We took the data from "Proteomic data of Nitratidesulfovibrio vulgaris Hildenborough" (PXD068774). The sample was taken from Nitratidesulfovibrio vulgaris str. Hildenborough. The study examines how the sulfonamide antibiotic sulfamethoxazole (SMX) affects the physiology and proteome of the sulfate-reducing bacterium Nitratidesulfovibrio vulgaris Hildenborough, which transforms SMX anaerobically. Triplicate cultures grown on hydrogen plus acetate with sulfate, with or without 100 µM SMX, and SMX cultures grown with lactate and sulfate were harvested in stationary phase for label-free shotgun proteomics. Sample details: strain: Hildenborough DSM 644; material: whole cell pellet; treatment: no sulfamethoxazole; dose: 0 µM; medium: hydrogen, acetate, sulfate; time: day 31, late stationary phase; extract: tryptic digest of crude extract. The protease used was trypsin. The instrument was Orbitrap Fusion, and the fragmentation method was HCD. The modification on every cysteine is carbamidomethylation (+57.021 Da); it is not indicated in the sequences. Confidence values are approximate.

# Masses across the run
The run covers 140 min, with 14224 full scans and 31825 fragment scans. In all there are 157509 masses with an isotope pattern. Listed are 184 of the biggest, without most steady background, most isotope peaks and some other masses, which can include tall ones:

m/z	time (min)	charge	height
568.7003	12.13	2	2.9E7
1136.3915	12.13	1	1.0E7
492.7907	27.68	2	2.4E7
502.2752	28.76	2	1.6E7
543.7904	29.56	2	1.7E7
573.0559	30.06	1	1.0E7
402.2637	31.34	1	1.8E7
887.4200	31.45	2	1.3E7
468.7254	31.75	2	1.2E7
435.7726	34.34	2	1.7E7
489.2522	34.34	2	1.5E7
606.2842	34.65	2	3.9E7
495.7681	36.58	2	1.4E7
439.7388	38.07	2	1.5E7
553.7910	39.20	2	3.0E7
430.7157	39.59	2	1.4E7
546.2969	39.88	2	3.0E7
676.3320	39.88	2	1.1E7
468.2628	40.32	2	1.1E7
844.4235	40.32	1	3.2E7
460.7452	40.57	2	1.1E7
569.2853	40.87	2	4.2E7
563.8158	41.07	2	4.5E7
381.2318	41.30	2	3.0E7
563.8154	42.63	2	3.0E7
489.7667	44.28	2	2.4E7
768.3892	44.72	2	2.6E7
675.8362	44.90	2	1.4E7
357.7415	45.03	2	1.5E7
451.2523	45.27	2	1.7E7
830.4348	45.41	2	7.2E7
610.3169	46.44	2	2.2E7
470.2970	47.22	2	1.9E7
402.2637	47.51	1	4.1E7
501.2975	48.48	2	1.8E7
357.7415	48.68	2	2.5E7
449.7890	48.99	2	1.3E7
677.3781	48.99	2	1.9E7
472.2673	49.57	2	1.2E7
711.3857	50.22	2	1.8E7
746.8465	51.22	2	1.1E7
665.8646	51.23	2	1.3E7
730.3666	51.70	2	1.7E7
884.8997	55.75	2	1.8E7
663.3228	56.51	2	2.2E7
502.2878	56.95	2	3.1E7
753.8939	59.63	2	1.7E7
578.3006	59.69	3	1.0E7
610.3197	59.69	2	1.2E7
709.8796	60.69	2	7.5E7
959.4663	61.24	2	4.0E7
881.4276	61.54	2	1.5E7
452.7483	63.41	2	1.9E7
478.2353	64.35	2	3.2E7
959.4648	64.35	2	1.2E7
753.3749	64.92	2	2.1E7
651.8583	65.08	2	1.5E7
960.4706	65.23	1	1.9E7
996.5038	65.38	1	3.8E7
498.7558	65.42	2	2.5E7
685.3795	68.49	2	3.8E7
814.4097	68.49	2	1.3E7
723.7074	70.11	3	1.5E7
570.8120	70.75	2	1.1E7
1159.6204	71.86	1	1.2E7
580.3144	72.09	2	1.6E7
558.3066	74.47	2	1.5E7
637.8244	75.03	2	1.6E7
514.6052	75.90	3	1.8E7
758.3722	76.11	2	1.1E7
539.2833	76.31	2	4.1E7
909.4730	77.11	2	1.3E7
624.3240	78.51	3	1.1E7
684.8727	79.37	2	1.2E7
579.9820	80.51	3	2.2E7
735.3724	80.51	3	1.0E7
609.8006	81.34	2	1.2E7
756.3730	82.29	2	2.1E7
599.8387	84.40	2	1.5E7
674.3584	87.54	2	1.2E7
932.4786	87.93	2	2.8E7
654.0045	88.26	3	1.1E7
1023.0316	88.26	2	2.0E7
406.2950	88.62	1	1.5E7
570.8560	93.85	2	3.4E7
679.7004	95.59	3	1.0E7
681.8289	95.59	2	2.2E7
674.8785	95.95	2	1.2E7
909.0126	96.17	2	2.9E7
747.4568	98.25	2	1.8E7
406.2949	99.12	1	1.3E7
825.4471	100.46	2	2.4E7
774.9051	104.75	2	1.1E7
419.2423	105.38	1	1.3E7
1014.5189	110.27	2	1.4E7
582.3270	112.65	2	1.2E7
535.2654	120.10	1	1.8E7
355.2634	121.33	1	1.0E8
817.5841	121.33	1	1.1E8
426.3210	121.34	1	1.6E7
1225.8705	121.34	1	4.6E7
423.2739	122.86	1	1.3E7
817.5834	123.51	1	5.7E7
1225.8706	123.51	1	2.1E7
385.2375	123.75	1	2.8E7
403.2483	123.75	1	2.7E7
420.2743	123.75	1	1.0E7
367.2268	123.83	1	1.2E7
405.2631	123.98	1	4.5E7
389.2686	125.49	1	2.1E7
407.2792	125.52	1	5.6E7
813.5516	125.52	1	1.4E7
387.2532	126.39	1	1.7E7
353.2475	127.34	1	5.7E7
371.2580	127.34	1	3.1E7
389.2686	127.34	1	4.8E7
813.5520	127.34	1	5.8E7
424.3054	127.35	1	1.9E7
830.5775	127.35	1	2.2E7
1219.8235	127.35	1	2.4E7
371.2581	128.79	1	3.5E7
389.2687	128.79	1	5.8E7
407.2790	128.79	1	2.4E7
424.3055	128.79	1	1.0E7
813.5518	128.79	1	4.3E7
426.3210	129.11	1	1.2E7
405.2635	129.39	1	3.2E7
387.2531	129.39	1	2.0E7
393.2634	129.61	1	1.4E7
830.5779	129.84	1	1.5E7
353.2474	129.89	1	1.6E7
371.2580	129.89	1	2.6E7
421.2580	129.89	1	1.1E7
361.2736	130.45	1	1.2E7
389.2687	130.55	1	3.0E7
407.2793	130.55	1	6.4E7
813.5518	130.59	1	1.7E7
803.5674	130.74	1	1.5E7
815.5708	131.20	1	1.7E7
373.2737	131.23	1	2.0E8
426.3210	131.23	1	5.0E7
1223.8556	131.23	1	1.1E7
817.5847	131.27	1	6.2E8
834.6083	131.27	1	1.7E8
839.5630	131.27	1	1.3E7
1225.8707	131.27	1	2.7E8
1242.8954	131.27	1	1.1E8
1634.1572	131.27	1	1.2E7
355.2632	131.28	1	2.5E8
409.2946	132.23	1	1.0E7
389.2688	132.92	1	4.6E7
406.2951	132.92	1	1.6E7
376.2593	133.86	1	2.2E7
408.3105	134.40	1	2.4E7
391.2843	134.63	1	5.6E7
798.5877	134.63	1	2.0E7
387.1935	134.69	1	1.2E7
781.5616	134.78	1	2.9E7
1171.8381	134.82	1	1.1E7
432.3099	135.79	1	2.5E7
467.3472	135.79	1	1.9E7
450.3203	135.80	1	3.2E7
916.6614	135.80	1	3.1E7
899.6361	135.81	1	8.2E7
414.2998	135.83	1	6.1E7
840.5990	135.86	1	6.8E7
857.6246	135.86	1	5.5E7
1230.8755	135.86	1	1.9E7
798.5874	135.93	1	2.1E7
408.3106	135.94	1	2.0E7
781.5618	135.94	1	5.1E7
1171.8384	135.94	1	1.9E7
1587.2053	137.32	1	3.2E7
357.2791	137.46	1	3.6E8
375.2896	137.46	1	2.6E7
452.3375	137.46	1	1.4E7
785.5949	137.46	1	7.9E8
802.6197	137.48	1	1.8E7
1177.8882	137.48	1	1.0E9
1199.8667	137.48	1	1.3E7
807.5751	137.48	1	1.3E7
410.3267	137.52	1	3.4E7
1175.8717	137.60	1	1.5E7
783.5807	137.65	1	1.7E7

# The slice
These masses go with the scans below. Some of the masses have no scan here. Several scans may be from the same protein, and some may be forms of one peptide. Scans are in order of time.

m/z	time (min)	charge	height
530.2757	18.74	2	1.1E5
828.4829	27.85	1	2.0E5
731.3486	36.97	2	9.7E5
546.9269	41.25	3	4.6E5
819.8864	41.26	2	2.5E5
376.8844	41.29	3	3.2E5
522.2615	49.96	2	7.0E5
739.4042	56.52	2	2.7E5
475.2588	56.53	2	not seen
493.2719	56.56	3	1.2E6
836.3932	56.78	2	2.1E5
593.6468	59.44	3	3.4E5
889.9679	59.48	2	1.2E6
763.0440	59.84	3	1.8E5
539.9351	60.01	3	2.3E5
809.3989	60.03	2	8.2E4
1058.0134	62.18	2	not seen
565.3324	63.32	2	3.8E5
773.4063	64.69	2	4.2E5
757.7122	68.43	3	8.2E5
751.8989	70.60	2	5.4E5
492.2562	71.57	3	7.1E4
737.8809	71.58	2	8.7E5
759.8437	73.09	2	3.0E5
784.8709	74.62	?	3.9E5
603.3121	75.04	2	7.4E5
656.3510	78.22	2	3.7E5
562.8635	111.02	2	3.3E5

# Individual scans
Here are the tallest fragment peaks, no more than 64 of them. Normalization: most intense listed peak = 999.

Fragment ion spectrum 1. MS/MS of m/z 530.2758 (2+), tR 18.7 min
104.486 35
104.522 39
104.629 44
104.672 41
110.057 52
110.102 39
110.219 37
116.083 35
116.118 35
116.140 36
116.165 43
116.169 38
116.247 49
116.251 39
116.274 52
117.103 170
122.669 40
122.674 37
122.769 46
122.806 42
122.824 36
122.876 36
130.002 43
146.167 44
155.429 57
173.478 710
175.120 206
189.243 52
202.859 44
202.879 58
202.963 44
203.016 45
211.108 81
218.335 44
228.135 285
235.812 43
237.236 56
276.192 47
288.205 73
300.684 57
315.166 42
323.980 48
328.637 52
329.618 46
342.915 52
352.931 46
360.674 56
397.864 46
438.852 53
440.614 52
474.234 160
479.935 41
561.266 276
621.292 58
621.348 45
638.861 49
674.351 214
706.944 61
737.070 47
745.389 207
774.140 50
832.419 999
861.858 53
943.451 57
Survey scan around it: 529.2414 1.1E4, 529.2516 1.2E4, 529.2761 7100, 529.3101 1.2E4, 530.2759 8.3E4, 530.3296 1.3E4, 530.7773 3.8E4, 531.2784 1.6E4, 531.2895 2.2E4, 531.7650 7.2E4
Peak identities:
mz,ion
175.120,y(1)
474.234,y(4)
561.266,y(5)
674.351,y(6)
745.389,y(7)
832.419,y(8)
228.135,b(2)
315.166,b(3)
943.451,y(9)-NH3
211.108,b(2)-NH3
Proposed sequence: VQSALSPSDR (confidence 99%)
From: Peptidase, M16 family (DVU_0941, Q72DI8)

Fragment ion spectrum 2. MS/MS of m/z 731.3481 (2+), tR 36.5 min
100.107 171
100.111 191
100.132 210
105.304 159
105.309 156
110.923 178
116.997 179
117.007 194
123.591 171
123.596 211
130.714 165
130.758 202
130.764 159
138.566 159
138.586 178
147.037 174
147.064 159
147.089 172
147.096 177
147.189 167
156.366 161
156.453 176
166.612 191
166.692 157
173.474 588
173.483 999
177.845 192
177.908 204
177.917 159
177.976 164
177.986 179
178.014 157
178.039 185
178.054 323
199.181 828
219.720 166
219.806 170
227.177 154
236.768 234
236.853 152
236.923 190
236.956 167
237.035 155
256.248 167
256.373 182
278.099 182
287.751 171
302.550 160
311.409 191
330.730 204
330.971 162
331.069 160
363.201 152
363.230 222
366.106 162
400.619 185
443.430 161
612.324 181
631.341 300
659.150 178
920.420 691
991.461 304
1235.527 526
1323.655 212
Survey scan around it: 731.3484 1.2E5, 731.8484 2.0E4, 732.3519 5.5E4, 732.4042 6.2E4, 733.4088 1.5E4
Peak identities:
mz,ion
631.341,y(7)
920.420,y(9)
991.461,y(10)
1235.527,y(12)
227.177,b(2)
199.181,a(2)
Proposed sequence: LIDEACEGGADAIK (confidence 90%)
From: NeuB family protein (DVU_0349, Q72F65)

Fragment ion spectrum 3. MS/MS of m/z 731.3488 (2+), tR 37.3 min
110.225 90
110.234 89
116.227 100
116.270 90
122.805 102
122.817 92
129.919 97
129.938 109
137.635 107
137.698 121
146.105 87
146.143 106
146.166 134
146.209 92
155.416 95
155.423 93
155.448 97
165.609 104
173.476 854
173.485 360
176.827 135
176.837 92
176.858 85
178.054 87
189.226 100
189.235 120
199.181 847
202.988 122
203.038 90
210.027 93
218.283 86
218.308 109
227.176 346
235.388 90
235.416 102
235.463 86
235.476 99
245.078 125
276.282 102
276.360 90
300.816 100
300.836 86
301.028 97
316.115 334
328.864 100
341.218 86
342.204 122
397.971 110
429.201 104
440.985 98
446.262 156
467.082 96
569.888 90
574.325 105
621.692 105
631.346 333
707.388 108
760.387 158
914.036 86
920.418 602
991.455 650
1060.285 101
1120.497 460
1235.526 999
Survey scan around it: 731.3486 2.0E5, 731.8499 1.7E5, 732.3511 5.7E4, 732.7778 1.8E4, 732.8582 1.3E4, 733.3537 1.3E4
The same precursor as scan 2. Shared peaks include that scan's b(2), y(7), y(9), y(10) and y(12).
Peak identities:
mz,ion
446.262,y(4)
574.325,y(6)
631.346,y(7)
760.387,y(8)
920.418,y(9)
991.455,y(10)
1120.497,y(11)
1235.526,y(12)
227.176,b(2)
342.204,b(3)
199.181,a(2)
245.078,internal DE
316.115,internal DEA
429.201,internal IDEA
Proposed sequence: LIDEACEGGADAIK (confidence 99%)
From: NeuB family protein (DVU_0349, Q72F65)

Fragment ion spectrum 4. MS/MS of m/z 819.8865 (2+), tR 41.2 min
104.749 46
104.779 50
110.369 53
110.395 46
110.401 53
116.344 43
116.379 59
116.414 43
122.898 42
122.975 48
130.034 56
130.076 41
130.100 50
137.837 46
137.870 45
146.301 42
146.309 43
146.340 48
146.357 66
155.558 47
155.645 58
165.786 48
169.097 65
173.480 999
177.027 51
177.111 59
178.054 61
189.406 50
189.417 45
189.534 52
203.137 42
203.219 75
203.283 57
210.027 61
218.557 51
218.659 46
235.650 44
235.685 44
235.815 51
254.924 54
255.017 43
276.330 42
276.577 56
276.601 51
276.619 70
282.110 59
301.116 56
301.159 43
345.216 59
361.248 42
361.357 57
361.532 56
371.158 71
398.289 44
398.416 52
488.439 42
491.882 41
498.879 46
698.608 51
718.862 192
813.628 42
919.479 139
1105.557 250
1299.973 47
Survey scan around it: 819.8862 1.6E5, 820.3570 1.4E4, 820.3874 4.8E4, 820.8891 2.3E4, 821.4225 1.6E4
Peak identities:
mz,ion
345.216,y(3)
919.479,y(8)
1105.557,y(9)
718.862,y(12)²⁺
371.158,b(4)
282.110,b(3)-H2O
Proposed sequence: DSPAYWDTTKEPTK (confidence 90%)
From: NeuB family protein (DVU_0349, Q72F65)

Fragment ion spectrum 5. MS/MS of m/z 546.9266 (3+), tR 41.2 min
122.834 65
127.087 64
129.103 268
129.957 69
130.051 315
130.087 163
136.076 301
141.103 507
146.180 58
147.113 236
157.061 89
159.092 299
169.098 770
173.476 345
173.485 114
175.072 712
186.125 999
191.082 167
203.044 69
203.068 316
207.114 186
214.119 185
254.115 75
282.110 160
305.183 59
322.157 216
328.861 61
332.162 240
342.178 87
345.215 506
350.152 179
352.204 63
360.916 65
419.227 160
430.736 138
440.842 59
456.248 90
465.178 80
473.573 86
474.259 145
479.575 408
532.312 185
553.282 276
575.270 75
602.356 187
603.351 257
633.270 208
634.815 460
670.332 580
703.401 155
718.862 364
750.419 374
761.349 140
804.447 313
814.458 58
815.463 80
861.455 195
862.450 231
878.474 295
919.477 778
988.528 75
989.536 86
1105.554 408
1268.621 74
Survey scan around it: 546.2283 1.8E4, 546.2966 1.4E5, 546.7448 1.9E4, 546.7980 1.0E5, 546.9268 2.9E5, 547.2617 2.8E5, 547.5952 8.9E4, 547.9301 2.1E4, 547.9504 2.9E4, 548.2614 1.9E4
The same neutral mass as scan 4, in a different charge state and at about the same time. Shared peaks include that scan's y(3), y(8), y(9) and y(12)²⁺.
Peak identities:
mz,ion
147.113,y(1)
345.215,y(3)
474.259,y(4)
602.356,y(5)
703.401,y(6)
352.204,y(6)²⁺
804.447,y(7)
919.477,y(8)
1105.554,y(9)
553.282,y(9)²⁺
1268.621,y(10)
634.815,y(10)²⁺
670.332,y(11)²⁺
718.862,y(12)²⁺
479.575,y(12)³⁺
203.068,b(2)
129.103,y(1)-H2O
130.087,y(1)-NH3
456.248,y(4)-H2O
282.110,b(3)-H2O
175.072,a(2)
141.103,internal PA-CO
169.098,internal PA
322.157,internal YW-CO
332.162,internal PAY
350.152,internal YW
465.178,internal YWD
633.270,internal PAYWD
136.076,Y immonium
159.092,W immonium
Proposed sequence: DSPAYWDTTKEPTK (confidence 99%)
From: NeuB family protein (DVU_0349, Q72F65)
Probable second peptide in the scan: NVQFALNSAK (2+, m/z 546.30): b(2) 214.119, y(3) 305.183, b(3) 342.178, y(4) 419.227, y(5) 532.312, y(6) 603.351, y(7) 750.419, y(8) 878.474

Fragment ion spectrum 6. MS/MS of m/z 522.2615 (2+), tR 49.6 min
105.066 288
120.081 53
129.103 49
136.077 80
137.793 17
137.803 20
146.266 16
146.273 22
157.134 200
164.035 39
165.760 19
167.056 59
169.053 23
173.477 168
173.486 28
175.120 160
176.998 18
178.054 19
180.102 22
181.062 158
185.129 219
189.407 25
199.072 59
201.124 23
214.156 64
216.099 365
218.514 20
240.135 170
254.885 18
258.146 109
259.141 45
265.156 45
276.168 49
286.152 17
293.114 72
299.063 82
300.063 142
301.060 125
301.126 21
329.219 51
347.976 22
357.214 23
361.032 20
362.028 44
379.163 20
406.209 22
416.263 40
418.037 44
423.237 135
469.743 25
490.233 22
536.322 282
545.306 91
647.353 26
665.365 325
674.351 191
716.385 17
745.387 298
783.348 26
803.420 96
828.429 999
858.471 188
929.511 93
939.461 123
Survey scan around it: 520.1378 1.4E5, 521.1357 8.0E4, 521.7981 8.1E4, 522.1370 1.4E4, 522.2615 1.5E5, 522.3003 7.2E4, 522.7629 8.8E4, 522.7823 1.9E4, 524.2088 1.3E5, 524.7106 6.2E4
Peak identities:
mz,ion
175.120,y(1)
276.168,y(2)
423.237,y(3)
536.322,y(4)
665.365,y(5)
828.429,y(6)
216.099,b(2)
379.163,b(3)
259.141,y(2)-NH3
406.209,y(3)-NH3
647.353,y(5)-H2O
939.461,y(7)-NH3
469.743,y(7)-H2O²⁺
199.072,b(2)-NH3
293.114,internal YE
120.081,F immonium
136.077,Y immonium
Proposed sequence: SQYELFTR (confidence 99%)
From: NeuB family protein (DVU_0349, Q72F65)

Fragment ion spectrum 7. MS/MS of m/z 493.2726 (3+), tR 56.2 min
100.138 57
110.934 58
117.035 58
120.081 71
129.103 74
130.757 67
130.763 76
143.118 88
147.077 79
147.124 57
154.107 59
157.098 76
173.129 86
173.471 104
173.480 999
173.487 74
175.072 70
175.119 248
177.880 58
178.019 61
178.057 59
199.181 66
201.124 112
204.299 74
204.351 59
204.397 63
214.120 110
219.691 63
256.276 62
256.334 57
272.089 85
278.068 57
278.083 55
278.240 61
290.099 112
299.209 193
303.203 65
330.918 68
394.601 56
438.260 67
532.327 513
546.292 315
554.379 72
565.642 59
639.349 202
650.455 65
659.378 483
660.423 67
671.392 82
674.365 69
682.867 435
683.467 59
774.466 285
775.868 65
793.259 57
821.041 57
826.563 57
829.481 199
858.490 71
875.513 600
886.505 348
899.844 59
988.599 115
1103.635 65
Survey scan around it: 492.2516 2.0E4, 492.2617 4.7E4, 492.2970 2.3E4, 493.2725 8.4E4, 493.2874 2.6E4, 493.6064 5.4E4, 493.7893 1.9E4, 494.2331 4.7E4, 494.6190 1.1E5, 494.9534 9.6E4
Peak identities:
mz,ion
175.119,y(1)
532.327,y(4)
660.423,y(5)
774.466,y(6)
875.513,y(7)
438.260,y(7)²⁺
988.599,y(8)
1103.635,y(9)
639.349,y(11)²⁺
682.867,y(12)²⁺
201.124,b(2)
858.490,y(7)-NH3
173.129,a(2)
272.089,internal SSD-H2O
290.099,internal SSD
120.081,F immonium
Proposed sequence: ISSSDITNKPFIR (confidence 99%)
From: NeuB family protein (DVU_0349, Q72F65)

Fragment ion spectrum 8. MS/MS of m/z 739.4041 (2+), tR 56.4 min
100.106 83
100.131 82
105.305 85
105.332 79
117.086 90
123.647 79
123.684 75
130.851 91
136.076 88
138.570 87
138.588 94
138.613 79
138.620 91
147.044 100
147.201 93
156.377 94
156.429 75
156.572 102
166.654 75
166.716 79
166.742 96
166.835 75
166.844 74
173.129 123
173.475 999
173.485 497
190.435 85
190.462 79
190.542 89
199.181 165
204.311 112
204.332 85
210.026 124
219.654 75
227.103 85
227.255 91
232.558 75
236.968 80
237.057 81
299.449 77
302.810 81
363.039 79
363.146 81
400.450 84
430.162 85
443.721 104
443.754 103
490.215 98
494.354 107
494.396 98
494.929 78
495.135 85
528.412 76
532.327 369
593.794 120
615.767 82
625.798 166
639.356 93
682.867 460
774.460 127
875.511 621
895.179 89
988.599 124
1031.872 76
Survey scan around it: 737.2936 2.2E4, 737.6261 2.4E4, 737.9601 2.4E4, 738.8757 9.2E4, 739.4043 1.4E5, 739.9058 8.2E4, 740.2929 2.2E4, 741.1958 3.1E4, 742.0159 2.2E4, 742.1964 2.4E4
The same neutral mass as scan 7, at another charge and at about the same time. Recurring here: that scan's y(4), y(6), y(7), y(8), y(11)²⁺ and y(12)²⁺.
Peak identities:
mz,ion
532.327,y(4)
774.460,y(6)
875.511,y(7)
988.599,y(8)
639.356,y(11)²⁺
682.867,y(12)²⁺
490.215,b(5)
173.129,a(2)
Proposed sequence: ISSSDITNKPFIR (confidence 99%)
From: NeuB family protein (DVU_0349, Q72F65)

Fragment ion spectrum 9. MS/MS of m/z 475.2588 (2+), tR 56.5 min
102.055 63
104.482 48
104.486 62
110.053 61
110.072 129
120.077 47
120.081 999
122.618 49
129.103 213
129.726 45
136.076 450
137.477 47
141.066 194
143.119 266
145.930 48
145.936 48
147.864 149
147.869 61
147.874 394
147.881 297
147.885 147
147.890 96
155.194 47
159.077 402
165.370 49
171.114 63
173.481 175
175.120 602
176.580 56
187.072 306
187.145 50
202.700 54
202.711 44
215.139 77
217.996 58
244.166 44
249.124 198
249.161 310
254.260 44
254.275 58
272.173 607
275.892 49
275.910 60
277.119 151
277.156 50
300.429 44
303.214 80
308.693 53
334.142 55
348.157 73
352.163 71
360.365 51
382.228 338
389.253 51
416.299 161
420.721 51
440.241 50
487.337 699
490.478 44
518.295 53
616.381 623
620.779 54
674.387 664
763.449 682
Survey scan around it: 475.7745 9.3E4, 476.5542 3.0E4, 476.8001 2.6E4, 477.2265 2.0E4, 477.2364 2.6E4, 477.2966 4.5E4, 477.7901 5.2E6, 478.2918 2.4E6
Peak identities:
mz,ion
175.120,y(1)
303.214,y(2)
416.299,y(3)
487.337,y(4)
616.381,y(5)
308.693,y(5)²⁺
763.449,y(6)
382.228,y(6)²⁺
187.072,b(2)
334.142,b(3)
159.077,a(2)
249.124,internal EF-CO
277.119,internal EF
348.157,internal FEA
102.055,E immonium
120.081,F immonium
Proposed sequence: GEFEALKR (confidence 99%)
From: NeuB family protein (DVU_0349, Q72F65)

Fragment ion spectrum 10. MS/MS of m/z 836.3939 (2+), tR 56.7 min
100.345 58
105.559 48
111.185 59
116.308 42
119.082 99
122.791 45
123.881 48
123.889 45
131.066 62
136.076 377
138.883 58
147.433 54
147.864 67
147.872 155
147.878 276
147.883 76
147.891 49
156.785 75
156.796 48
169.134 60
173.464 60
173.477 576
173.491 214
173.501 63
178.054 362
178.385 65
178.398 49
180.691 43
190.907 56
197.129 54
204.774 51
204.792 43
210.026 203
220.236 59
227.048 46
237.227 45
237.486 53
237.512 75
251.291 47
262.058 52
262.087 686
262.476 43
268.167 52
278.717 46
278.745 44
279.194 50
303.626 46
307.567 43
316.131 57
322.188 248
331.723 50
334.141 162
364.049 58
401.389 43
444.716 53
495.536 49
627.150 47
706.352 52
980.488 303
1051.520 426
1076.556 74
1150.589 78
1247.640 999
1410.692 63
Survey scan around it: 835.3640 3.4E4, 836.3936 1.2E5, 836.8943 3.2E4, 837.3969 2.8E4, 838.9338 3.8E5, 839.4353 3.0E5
Peak identities:
mz,ion
322.188,y(2)
980.488,y(8)
1051.520,y(9)
1150.589,y(10)
1247.640,y(11)
262.087,b(2)
169.134,internal PV-CO
197.129,internal PV
268.167,internal PVA
136.076,Y immonium
Proposed sequence: TCYPVASTNLQDFR (confidence 90%)
From: Peptidase, M16 family (DVU_0941, Q72DI8)

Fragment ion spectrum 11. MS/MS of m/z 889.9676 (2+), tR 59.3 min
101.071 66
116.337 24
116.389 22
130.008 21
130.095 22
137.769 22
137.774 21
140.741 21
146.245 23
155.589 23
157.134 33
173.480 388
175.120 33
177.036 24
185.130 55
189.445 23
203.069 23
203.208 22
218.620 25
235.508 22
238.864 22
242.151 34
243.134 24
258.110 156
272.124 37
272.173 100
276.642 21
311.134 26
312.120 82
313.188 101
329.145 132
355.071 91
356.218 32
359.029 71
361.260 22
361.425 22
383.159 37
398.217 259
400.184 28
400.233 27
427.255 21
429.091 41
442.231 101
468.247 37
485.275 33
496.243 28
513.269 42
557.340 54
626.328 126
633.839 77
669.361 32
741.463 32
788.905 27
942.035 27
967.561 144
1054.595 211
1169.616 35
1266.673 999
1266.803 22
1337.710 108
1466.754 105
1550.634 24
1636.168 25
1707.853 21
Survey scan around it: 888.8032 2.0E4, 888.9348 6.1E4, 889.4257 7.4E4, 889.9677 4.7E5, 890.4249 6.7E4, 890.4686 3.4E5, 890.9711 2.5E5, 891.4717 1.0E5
Peak identities:
mz,ion
175.120,y(1)
272.173,y(2)
557.340,y(5)
741.463,y(7)
967.561,y(9)
1054.595,y(10)
1169.616,y(11)
1266.673,y(12)
633.839,y(12)²⁺
1337.710,y(13)
669.361,y(13)²⁺
1466.754,y(14)
185.130,b(2)
313.188,b(3)
442.231,b(4)
513.269,b(5)
788.905,y(15)-H2O²⁺
496.243,b(5)-NH3
157.134,a(2)
485.275,a(5)
242.151,internal LQ
258.110,internal QE
311.134,internal QEA-H2O
329.145,internal QEA
101.071,Q immonium
Proposed sequence: ALQEAPDSPEALATIPR (confidence 99%)
From: Peptidase, M16 family (DVU_0941, Q72DI8)

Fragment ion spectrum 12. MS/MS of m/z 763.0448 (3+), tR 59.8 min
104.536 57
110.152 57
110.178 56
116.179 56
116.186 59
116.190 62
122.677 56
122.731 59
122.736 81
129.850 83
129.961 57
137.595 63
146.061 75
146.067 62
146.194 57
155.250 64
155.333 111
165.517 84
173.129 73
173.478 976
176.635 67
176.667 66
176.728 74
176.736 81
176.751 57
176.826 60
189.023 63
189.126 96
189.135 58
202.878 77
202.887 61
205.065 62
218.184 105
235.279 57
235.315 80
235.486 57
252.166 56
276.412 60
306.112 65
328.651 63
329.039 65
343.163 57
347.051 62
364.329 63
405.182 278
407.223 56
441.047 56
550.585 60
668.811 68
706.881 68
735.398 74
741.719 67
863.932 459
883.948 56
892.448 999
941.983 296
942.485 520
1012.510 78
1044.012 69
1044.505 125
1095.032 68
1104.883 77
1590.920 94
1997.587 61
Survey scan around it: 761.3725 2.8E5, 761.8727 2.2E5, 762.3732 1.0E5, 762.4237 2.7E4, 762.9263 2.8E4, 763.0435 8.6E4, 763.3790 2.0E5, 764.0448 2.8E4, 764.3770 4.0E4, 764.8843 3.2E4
Peak identities:
mz,ion
735.398,y(13)²⁺
863.932,y(15)²⁺
892.448,y(16)²⁺
941.983,y(17)²⁺
1044.012,y(19)²⁺
405.182,b(4)
173.129,a(2)
741.719,prec-CH4SO³⁺
306.112,internal TGM[Oxidation]
942.485,y(17)²⁺ isotope
1044.505,y(19)²⁺ isotope
Proposed sequence: VTGM[Oxidation]VGPCNITSLPSEEPARR (confidence 90%)
From: NeuB family protein (DVU_0349, Q72F65)

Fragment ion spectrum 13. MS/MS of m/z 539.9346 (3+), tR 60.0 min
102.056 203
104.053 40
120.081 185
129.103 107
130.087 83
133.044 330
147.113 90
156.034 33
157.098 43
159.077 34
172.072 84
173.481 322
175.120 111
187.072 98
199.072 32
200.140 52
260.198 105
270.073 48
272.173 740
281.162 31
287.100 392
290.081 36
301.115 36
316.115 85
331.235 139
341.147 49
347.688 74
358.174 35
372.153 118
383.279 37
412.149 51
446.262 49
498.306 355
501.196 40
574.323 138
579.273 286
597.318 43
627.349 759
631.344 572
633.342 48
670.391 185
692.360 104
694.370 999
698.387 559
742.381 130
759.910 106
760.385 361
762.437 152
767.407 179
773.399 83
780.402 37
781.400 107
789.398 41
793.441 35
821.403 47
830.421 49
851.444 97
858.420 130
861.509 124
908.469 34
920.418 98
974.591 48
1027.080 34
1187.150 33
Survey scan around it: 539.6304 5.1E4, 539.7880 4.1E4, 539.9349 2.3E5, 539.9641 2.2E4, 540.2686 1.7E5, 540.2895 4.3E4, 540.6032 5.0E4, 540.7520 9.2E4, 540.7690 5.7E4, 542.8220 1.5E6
Compared with scan 3, the neutral mass is about 156.10 Da heavier. Recurring here: that scan's y(4), y(6), y(7), y(8) and y(9). Shifted by that mass: that scan's b(2) to 383.279 (b(3) here), b(3) to 498.306 (b(4) here).
Peak identities:
mz,ion
147.113,y(1)
260.198,y(2)
331.235,y(3)
446.262,y(4)
574.323,y(6)
631.344,y(7)
760.385,y(8)
920.418,y(9)
383.279,b(3)
498.306,b(4)
627.349,b(5)
698.387,b(6)
858.420,b(7)
129.103,y(1)-H2O
130.087,y(1)-NH3
742.381,y(8)-H2O
670.391,a(6)
830.421,a(7)
301.115,internal GGAD
316.115,internal DEA
102.056,E immonium
133.044,C(cam) immonium
Proposed sequence: RLIDEACEGGADAIK (confidence 99%)
From: NeuB family protein (DVU_0349, Q72F65)

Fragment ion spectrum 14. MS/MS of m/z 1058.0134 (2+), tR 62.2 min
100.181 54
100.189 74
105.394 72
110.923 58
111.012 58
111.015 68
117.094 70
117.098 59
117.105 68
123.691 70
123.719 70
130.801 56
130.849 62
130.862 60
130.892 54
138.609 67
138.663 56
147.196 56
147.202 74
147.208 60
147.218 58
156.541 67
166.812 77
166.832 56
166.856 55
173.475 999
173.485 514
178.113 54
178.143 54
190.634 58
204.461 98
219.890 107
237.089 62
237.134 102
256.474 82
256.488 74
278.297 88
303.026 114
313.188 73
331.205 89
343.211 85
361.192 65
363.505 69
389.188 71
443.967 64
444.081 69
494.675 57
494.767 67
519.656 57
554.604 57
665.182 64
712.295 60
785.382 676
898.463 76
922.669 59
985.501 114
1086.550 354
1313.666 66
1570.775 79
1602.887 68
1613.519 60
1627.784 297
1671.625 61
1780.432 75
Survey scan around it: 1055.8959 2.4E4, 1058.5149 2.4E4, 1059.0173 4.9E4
Peak identities:
mz,ion
343.211,y(3)
785.382,y(7)
898.463,y(8)
985.501,y(9)
1086.550,y(10)
1570.775,y(14)
1627.784,y(15)
389.188,b(4)
361.192,a(4)
Proposed sequence: VTGMVGPCNITSLPSEEPAR (confidence 90%)
From: NeuB family protein (DVU_0349, Q72F65)

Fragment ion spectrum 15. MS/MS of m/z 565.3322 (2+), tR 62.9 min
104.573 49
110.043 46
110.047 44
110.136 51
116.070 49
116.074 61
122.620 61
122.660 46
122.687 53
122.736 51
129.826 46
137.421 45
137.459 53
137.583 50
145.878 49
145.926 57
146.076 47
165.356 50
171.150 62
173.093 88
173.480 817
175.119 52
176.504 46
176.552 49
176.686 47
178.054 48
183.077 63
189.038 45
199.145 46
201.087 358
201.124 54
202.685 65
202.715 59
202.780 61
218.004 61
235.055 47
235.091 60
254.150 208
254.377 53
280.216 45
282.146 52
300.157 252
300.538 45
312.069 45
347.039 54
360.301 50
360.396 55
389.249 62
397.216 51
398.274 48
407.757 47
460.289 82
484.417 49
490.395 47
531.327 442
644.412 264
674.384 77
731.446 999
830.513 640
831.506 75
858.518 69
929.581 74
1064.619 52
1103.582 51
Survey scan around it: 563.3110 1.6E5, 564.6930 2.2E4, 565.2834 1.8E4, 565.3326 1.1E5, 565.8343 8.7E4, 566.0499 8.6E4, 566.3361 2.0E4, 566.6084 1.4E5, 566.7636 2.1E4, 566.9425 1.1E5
Peak identities:
mz,ion
175.119,y(1)
389.249,y(3)
460.289,y(4)
531.327,y(5)
644.412,y(6)
731.446,y(7)
830.513,y(8)
929.581,y(9)
201.087,b(2)
300.157,b(3)
183.077,b(2)-H2O
282.146,b(3)-H2O
173.093,a(2)
171.150,internal VV-CO
199.145,internal VV
201.124,internal SL
Proposed sequence: EAVVSLAATLR (confidence 99%)
From: Peptidase, M16 family (DVU_0941, Q72DI8)

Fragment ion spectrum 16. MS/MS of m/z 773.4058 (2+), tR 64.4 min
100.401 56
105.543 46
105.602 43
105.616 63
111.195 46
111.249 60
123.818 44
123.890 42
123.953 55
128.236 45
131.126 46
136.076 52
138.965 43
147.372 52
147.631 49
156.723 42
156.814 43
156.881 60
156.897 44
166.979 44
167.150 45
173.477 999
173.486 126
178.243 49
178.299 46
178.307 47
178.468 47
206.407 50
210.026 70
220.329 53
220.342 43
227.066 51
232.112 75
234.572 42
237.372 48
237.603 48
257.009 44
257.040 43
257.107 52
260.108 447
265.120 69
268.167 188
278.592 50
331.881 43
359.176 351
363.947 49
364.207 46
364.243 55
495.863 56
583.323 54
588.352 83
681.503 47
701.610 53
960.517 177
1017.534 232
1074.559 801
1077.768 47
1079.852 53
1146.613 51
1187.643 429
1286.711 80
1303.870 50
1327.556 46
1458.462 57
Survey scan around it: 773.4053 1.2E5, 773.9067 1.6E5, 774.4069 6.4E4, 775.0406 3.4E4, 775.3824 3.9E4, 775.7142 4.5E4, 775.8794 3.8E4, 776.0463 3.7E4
Peak identities:
mz,ion
588.352,y(6)
960.517,y(10)
1017.534,y(11)
1074.559,y(12)
1187.643,y(13)
1286.711,y(14)
260.108,b(2)
359.176,b(3)
232.112,a(2)
Proposed sequence: VCVLGGGSLDAVAATR (confidence 90%)
From: Peptidase, M16 family (DVU_0941, Q72DI8)

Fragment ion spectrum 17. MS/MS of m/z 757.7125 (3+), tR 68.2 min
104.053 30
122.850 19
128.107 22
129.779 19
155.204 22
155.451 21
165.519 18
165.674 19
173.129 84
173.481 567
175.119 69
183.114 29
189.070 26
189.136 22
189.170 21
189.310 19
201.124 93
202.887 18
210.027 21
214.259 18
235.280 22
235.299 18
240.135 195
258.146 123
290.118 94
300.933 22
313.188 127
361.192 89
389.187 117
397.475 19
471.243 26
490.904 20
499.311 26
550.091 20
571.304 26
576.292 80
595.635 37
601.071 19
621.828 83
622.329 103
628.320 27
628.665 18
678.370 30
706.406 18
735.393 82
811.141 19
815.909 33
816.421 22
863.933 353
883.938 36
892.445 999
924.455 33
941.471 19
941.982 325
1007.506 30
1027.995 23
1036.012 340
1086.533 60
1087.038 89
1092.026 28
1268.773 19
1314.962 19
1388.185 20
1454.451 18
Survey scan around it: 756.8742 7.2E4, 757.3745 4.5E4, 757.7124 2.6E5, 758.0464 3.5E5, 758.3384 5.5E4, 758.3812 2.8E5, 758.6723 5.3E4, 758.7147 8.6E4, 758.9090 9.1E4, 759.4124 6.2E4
Relative to scan 12, this peptide measures about 16.00 Da lighter. Shared peaks include that scan's y(13)²⁺, y(15)²⁺, y(16)²⁺ and y(17)²⁺. Moved by the same mass, divided by the ion's charge: scan 12's b(4) to 389.187, y(19)²⁺ to 1036.012.
Peak identities:
mz,ion
175.119,y(1)
499.311,y(4)
471.243,y(8)²⁺
571.304,y(10)²⁺
621.828,y(11)²⁺
678.370,y(12)²⁺
735.393,y(13)²⁺
863.933,y(15)²⁺
892.445,y(16)²⁺
941.982,y(17)²⁺
1007.506,y(18)²⁺
1036.012,y(19)²⁺
1086.533,y(20)²⁺
201.124,b(2)
258.146,b(3)
389.187,b(4)
924.455,y(8)-NH3
883.938,y(16)-NH3²⁺
183.114,b(2)-H2O
240.135,b(3)-H2O
173.129,a(2)
361.192,a(4)
189.070,internal GM
290.118,internal TGM
104.053,M immonium
622.329,y(11)²⁺ isotope
1087.038,y(20)²⁺ isotope
Proposed sequence: VTGMVGPCNITSLPSEEPARR (confidence 99%)
From: NeuB family protein (DVU_0349, Q72F65)

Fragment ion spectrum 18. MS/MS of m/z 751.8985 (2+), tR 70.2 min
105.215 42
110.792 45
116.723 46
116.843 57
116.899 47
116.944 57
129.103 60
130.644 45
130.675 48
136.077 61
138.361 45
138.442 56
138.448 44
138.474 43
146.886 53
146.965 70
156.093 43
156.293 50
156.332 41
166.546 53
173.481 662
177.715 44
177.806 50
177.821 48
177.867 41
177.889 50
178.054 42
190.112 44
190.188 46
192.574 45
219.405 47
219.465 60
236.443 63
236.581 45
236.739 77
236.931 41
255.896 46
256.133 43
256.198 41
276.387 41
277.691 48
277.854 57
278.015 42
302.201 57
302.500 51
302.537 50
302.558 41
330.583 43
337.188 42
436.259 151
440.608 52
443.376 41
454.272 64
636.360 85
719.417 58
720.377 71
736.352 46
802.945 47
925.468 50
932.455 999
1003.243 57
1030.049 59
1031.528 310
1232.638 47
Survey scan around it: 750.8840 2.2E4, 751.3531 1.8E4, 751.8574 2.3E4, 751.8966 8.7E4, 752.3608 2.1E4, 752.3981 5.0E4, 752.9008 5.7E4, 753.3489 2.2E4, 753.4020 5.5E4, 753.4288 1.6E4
Peak identities:
mz,ion
720.377,y(6)
932.455,y(8)
1031.528,y(9)
454.272,b(5)-H2O
Proposed sequence: ATVSLVPDMTLEAR (confidence 50%)
From: Peptidase, M16 family (DVU_0941, Q72DI8), if the peptide is right

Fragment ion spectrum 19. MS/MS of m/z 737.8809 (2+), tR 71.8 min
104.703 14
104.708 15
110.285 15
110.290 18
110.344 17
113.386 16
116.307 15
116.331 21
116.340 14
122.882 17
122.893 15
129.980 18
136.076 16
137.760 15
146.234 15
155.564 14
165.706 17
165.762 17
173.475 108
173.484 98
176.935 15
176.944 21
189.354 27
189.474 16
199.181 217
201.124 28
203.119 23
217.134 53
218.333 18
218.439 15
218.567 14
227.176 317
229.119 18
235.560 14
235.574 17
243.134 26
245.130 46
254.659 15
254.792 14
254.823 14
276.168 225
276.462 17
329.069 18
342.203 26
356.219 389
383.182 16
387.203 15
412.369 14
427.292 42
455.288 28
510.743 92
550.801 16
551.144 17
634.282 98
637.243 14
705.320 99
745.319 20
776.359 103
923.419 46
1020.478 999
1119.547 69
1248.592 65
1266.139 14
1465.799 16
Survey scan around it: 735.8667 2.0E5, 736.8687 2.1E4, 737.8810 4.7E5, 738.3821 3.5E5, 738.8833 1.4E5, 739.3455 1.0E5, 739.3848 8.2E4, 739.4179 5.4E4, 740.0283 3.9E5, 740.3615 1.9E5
Peak identities:
mz,ion
276.168,y(2)
634.282,y(6)
705.320,y(7)
776.359,y(8)
923.419,y(9)
1020.478,y(10)
510.743,y(10)²⁺
1119.547,y(11)
1248.592,y(12)
227.176,b(2)
356.219,b(3)
455.288,b(4)
199.181,a(2)
427.292,a(4)
201.124,internal EV-CO
217.134,internal PF-CO
229.119,internal EV
243.134,internal LE
245.130,internal PF
342.203,internal LEV
387.203,internal PFAA
Proposed sequence: LLEVPFAAGEGDTR (confidence 99%)
From: Peptidase, M16 family (DVU_0941, Q72DI8)

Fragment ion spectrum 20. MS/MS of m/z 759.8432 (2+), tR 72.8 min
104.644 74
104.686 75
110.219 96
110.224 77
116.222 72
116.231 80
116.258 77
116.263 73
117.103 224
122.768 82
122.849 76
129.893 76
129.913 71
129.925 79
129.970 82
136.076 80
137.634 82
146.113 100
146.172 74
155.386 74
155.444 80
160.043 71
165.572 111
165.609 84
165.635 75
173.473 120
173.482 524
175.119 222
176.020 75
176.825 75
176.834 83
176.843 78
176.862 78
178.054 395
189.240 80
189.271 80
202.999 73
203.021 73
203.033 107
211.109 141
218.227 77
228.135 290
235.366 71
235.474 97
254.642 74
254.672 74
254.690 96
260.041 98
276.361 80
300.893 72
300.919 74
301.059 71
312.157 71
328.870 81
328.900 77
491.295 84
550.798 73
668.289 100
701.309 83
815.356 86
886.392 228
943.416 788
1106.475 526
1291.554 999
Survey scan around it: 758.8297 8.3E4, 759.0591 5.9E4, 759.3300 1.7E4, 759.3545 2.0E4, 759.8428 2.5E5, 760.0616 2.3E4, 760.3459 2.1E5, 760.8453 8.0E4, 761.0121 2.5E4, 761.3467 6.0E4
Peak identities:
mz,ion
175.119,y(1)
668.289,y(5)
815.356,y(6)
886.392,y(7)
943.416,y(8)
1106.475,y(9)
1291.554,y(12)
228.135,b(2)
701.309,y(13)-H2O²⁺
211.109,b(2)-NH3
136.076,Y immonium
Proposed sequence: VQGGAYGAFCAFDR (confidence 99%)
From: Peptidase, M16 family (DVU_0941, Q72DI8)

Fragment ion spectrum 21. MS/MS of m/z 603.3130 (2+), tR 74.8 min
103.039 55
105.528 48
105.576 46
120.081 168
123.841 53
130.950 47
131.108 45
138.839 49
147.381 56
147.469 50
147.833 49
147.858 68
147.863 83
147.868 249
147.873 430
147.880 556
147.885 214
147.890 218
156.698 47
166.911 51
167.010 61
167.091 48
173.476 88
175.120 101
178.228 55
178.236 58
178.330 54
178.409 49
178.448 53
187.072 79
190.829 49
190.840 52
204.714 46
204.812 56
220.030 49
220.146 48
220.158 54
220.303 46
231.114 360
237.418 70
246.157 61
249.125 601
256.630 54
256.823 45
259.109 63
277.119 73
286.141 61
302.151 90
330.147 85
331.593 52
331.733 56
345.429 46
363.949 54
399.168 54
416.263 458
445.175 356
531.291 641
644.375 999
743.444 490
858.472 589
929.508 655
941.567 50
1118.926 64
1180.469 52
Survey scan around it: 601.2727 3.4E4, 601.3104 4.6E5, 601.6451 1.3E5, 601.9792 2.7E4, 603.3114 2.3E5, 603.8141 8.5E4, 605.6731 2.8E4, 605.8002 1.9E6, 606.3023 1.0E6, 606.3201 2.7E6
Peak identities:
mz,ion
175.120,y(1)
246.157,y(2)
416.263,y(4)
531.291,y(5)
644.375,y(6)
743.444,y(7)
858.472,y(8)
929.508,y(9)
277.119,b(2)
259.109,b(2)-H2O
330.147,b(3)-H2O
445.175,b(4)-H2O
249.125,a(2)
187.072,internal AD
286.141,internal ADV
120.081,F immonium
Proposed sequence: EFADVLDAVAR (confidence 99%)
From: Peptidase, M16 family (DVU_0941, Q72DI8)

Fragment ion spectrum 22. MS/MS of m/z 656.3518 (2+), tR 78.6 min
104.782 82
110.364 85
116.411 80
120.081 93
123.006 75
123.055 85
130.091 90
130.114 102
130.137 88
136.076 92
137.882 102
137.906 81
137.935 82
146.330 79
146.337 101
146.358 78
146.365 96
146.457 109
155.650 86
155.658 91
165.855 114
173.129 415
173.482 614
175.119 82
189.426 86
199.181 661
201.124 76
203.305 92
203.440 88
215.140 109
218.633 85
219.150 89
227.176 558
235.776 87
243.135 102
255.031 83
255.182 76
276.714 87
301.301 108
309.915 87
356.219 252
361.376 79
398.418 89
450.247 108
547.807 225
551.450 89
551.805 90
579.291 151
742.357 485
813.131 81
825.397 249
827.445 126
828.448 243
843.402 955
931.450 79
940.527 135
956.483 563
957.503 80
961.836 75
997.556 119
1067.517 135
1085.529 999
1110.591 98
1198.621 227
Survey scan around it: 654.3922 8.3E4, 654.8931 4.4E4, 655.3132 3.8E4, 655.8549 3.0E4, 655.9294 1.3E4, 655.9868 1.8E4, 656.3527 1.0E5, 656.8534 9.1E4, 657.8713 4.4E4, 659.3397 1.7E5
Peak identities:
mz,ion
175.119,y(1)
450.247,y(3)
579.291,y(4)
742.357,y(5)
843.402,y(6)
956.483,y(7)
1085.529,y(8)
1198.621,y(9)
227.176,b(2)
356.219,b(3)
825.397,y(6)-H2O
1067.517,y(8)-H2O
199.181,a(2)
215.140,internal LT
243.135,internal LE
120.081,F immonium
136.076,Y immonium
Proposed sequence: ILELTYEQFR (confidence 99%)
From: Peptidase, M16 family (DVU_0941, Q72DI8)

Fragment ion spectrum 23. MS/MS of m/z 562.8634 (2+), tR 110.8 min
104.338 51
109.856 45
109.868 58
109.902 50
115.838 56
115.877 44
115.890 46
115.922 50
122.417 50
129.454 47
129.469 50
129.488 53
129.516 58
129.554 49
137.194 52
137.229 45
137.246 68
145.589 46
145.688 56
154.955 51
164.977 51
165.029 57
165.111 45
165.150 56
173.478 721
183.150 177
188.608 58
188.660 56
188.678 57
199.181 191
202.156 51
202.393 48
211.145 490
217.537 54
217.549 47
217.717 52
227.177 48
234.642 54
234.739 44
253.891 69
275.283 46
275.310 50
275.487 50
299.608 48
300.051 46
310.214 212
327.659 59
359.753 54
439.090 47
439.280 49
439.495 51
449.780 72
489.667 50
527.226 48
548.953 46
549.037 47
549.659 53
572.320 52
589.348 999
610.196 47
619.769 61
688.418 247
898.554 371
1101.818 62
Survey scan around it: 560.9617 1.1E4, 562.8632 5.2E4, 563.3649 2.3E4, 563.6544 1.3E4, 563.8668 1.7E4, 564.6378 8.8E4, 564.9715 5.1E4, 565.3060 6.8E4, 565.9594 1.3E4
Peak identities:
mz,ion
589.348,y(5)
688.418,y(6)
898.554,y(8)
449.780,y(8)²⁺
227.177,b(2)
572.320,y(5)-NH3
199.181,a(2)
310.214,internal PLV
Proposed sequence: LLPLVPLFGR (confidence 90%)
From: Peptidase, M16 family (DVU_0941, Q72DI8)

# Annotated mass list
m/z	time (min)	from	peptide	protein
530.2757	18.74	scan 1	VQSALSPSDR	Peptidase, M16 family (Q72DI8)
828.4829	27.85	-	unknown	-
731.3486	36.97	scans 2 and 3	LIDEACEGGADAIK	NeuB family protein (Q72F65)
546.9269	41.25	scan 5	DSPAYWDTTKEPTK	NeuB family protein (Q72F65)
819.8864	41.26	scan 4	DSPAYWDTTKEPTK	NeuB family protein (Q72F65)
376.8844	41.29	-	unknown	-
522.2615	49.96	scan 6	SQYELFTR	NeuB family protein (Q72F65)
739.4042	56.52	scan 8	ISSSDITNKPFIR	NeuB family protein (Q72F65)
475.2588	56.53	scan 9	GEFEALKR	NeuB family protein (Q72F65)
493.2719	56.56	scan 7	ISSSDITNKPFIR	NeuB family protein (Q72F65)
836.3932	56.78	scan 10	TCYPVASTNLQDFR	Peptidase, M16 family (Q72DI8)
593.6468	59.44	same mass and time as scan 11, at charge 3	ALQEAPDSPEALATIPR	Peptidase, M16 family (Q72DI8)
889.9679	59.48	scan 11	ALQEAPDSPEALATIPR	Peptidase, M16 family (Q72DI8)
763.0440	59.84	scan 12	VTGM[Oxidation]VGPCNITSLPSEEPARR	NeuB family protein (Q72F65)
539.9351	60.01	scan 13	RLIDEACEGGADAIK	NeuB family protein (Q72F65)
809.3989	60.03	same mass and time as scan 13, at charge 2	RLIDEACEGGADAIK	NeuB family protein (Q72F65)
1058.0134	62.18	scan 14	VTGMVGPCNITSLPSEEPAR	NeuB family protein (Q72F65)
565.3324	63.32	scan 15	EAVVSLAATLR	Peptidase, M16 family (Q72DI8)
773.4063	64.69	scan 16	VCVLGGGSLDAVAATR	Peptidase, M16 family (Q72DI8)
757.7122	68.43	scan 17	VTGMVGPCNITSLPSEEPARR	NeuB family protein (Q72F65)
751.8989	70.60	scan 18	ATVSLVPDMTLEAR (uncertain)	Peptidase, M16 family (Q72DI8), if the peptide is right
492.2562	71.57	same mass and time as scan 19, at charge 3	LLEVPFAAGEGDTR	Peptidase, M16 family (Q72DI8)
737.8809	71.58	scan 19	LLEVPFAAGEGDTR	Peptidase, M16 family (Q72DI8)
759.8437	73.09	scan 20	VQGGAYGAFCAFDR	Peptidase, M16 family (Q72DI8)
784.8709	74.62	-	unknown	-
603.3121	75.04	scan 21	EFADVLDAVAR	Peptidase, M16 family (Q72DI8)
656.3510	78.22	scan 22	ILELTYEQFR	Peptidase, M16 family (Q72DI8)
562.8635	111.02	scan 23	LLPLVPLFGR	Peptidase, M16 family (Q72DI8)

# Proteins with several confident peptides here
- Scans 1, 10, 11, 15, 16, 19, 20, 21, 22 and 23: 10 peptides of Peptidase, M16 family (DVU_0941, Q72DI8). These scans cover residues 101-114, 196-205, 261-274, 475-512, 563-572, 821-834, 927-937 and 941-956 of its 964 residues. Scan 18 may belong here too.
- Scans 2, 3, 4, 5, 6, 7, 8, 9, 12, 13, 14 and 17: 8 peptides of NeuB family protein (DVU_0349, Q72F65). These scans cover residues 39-53, 66-87, 94-101, 132-144 and 271-291 of its 352 residues.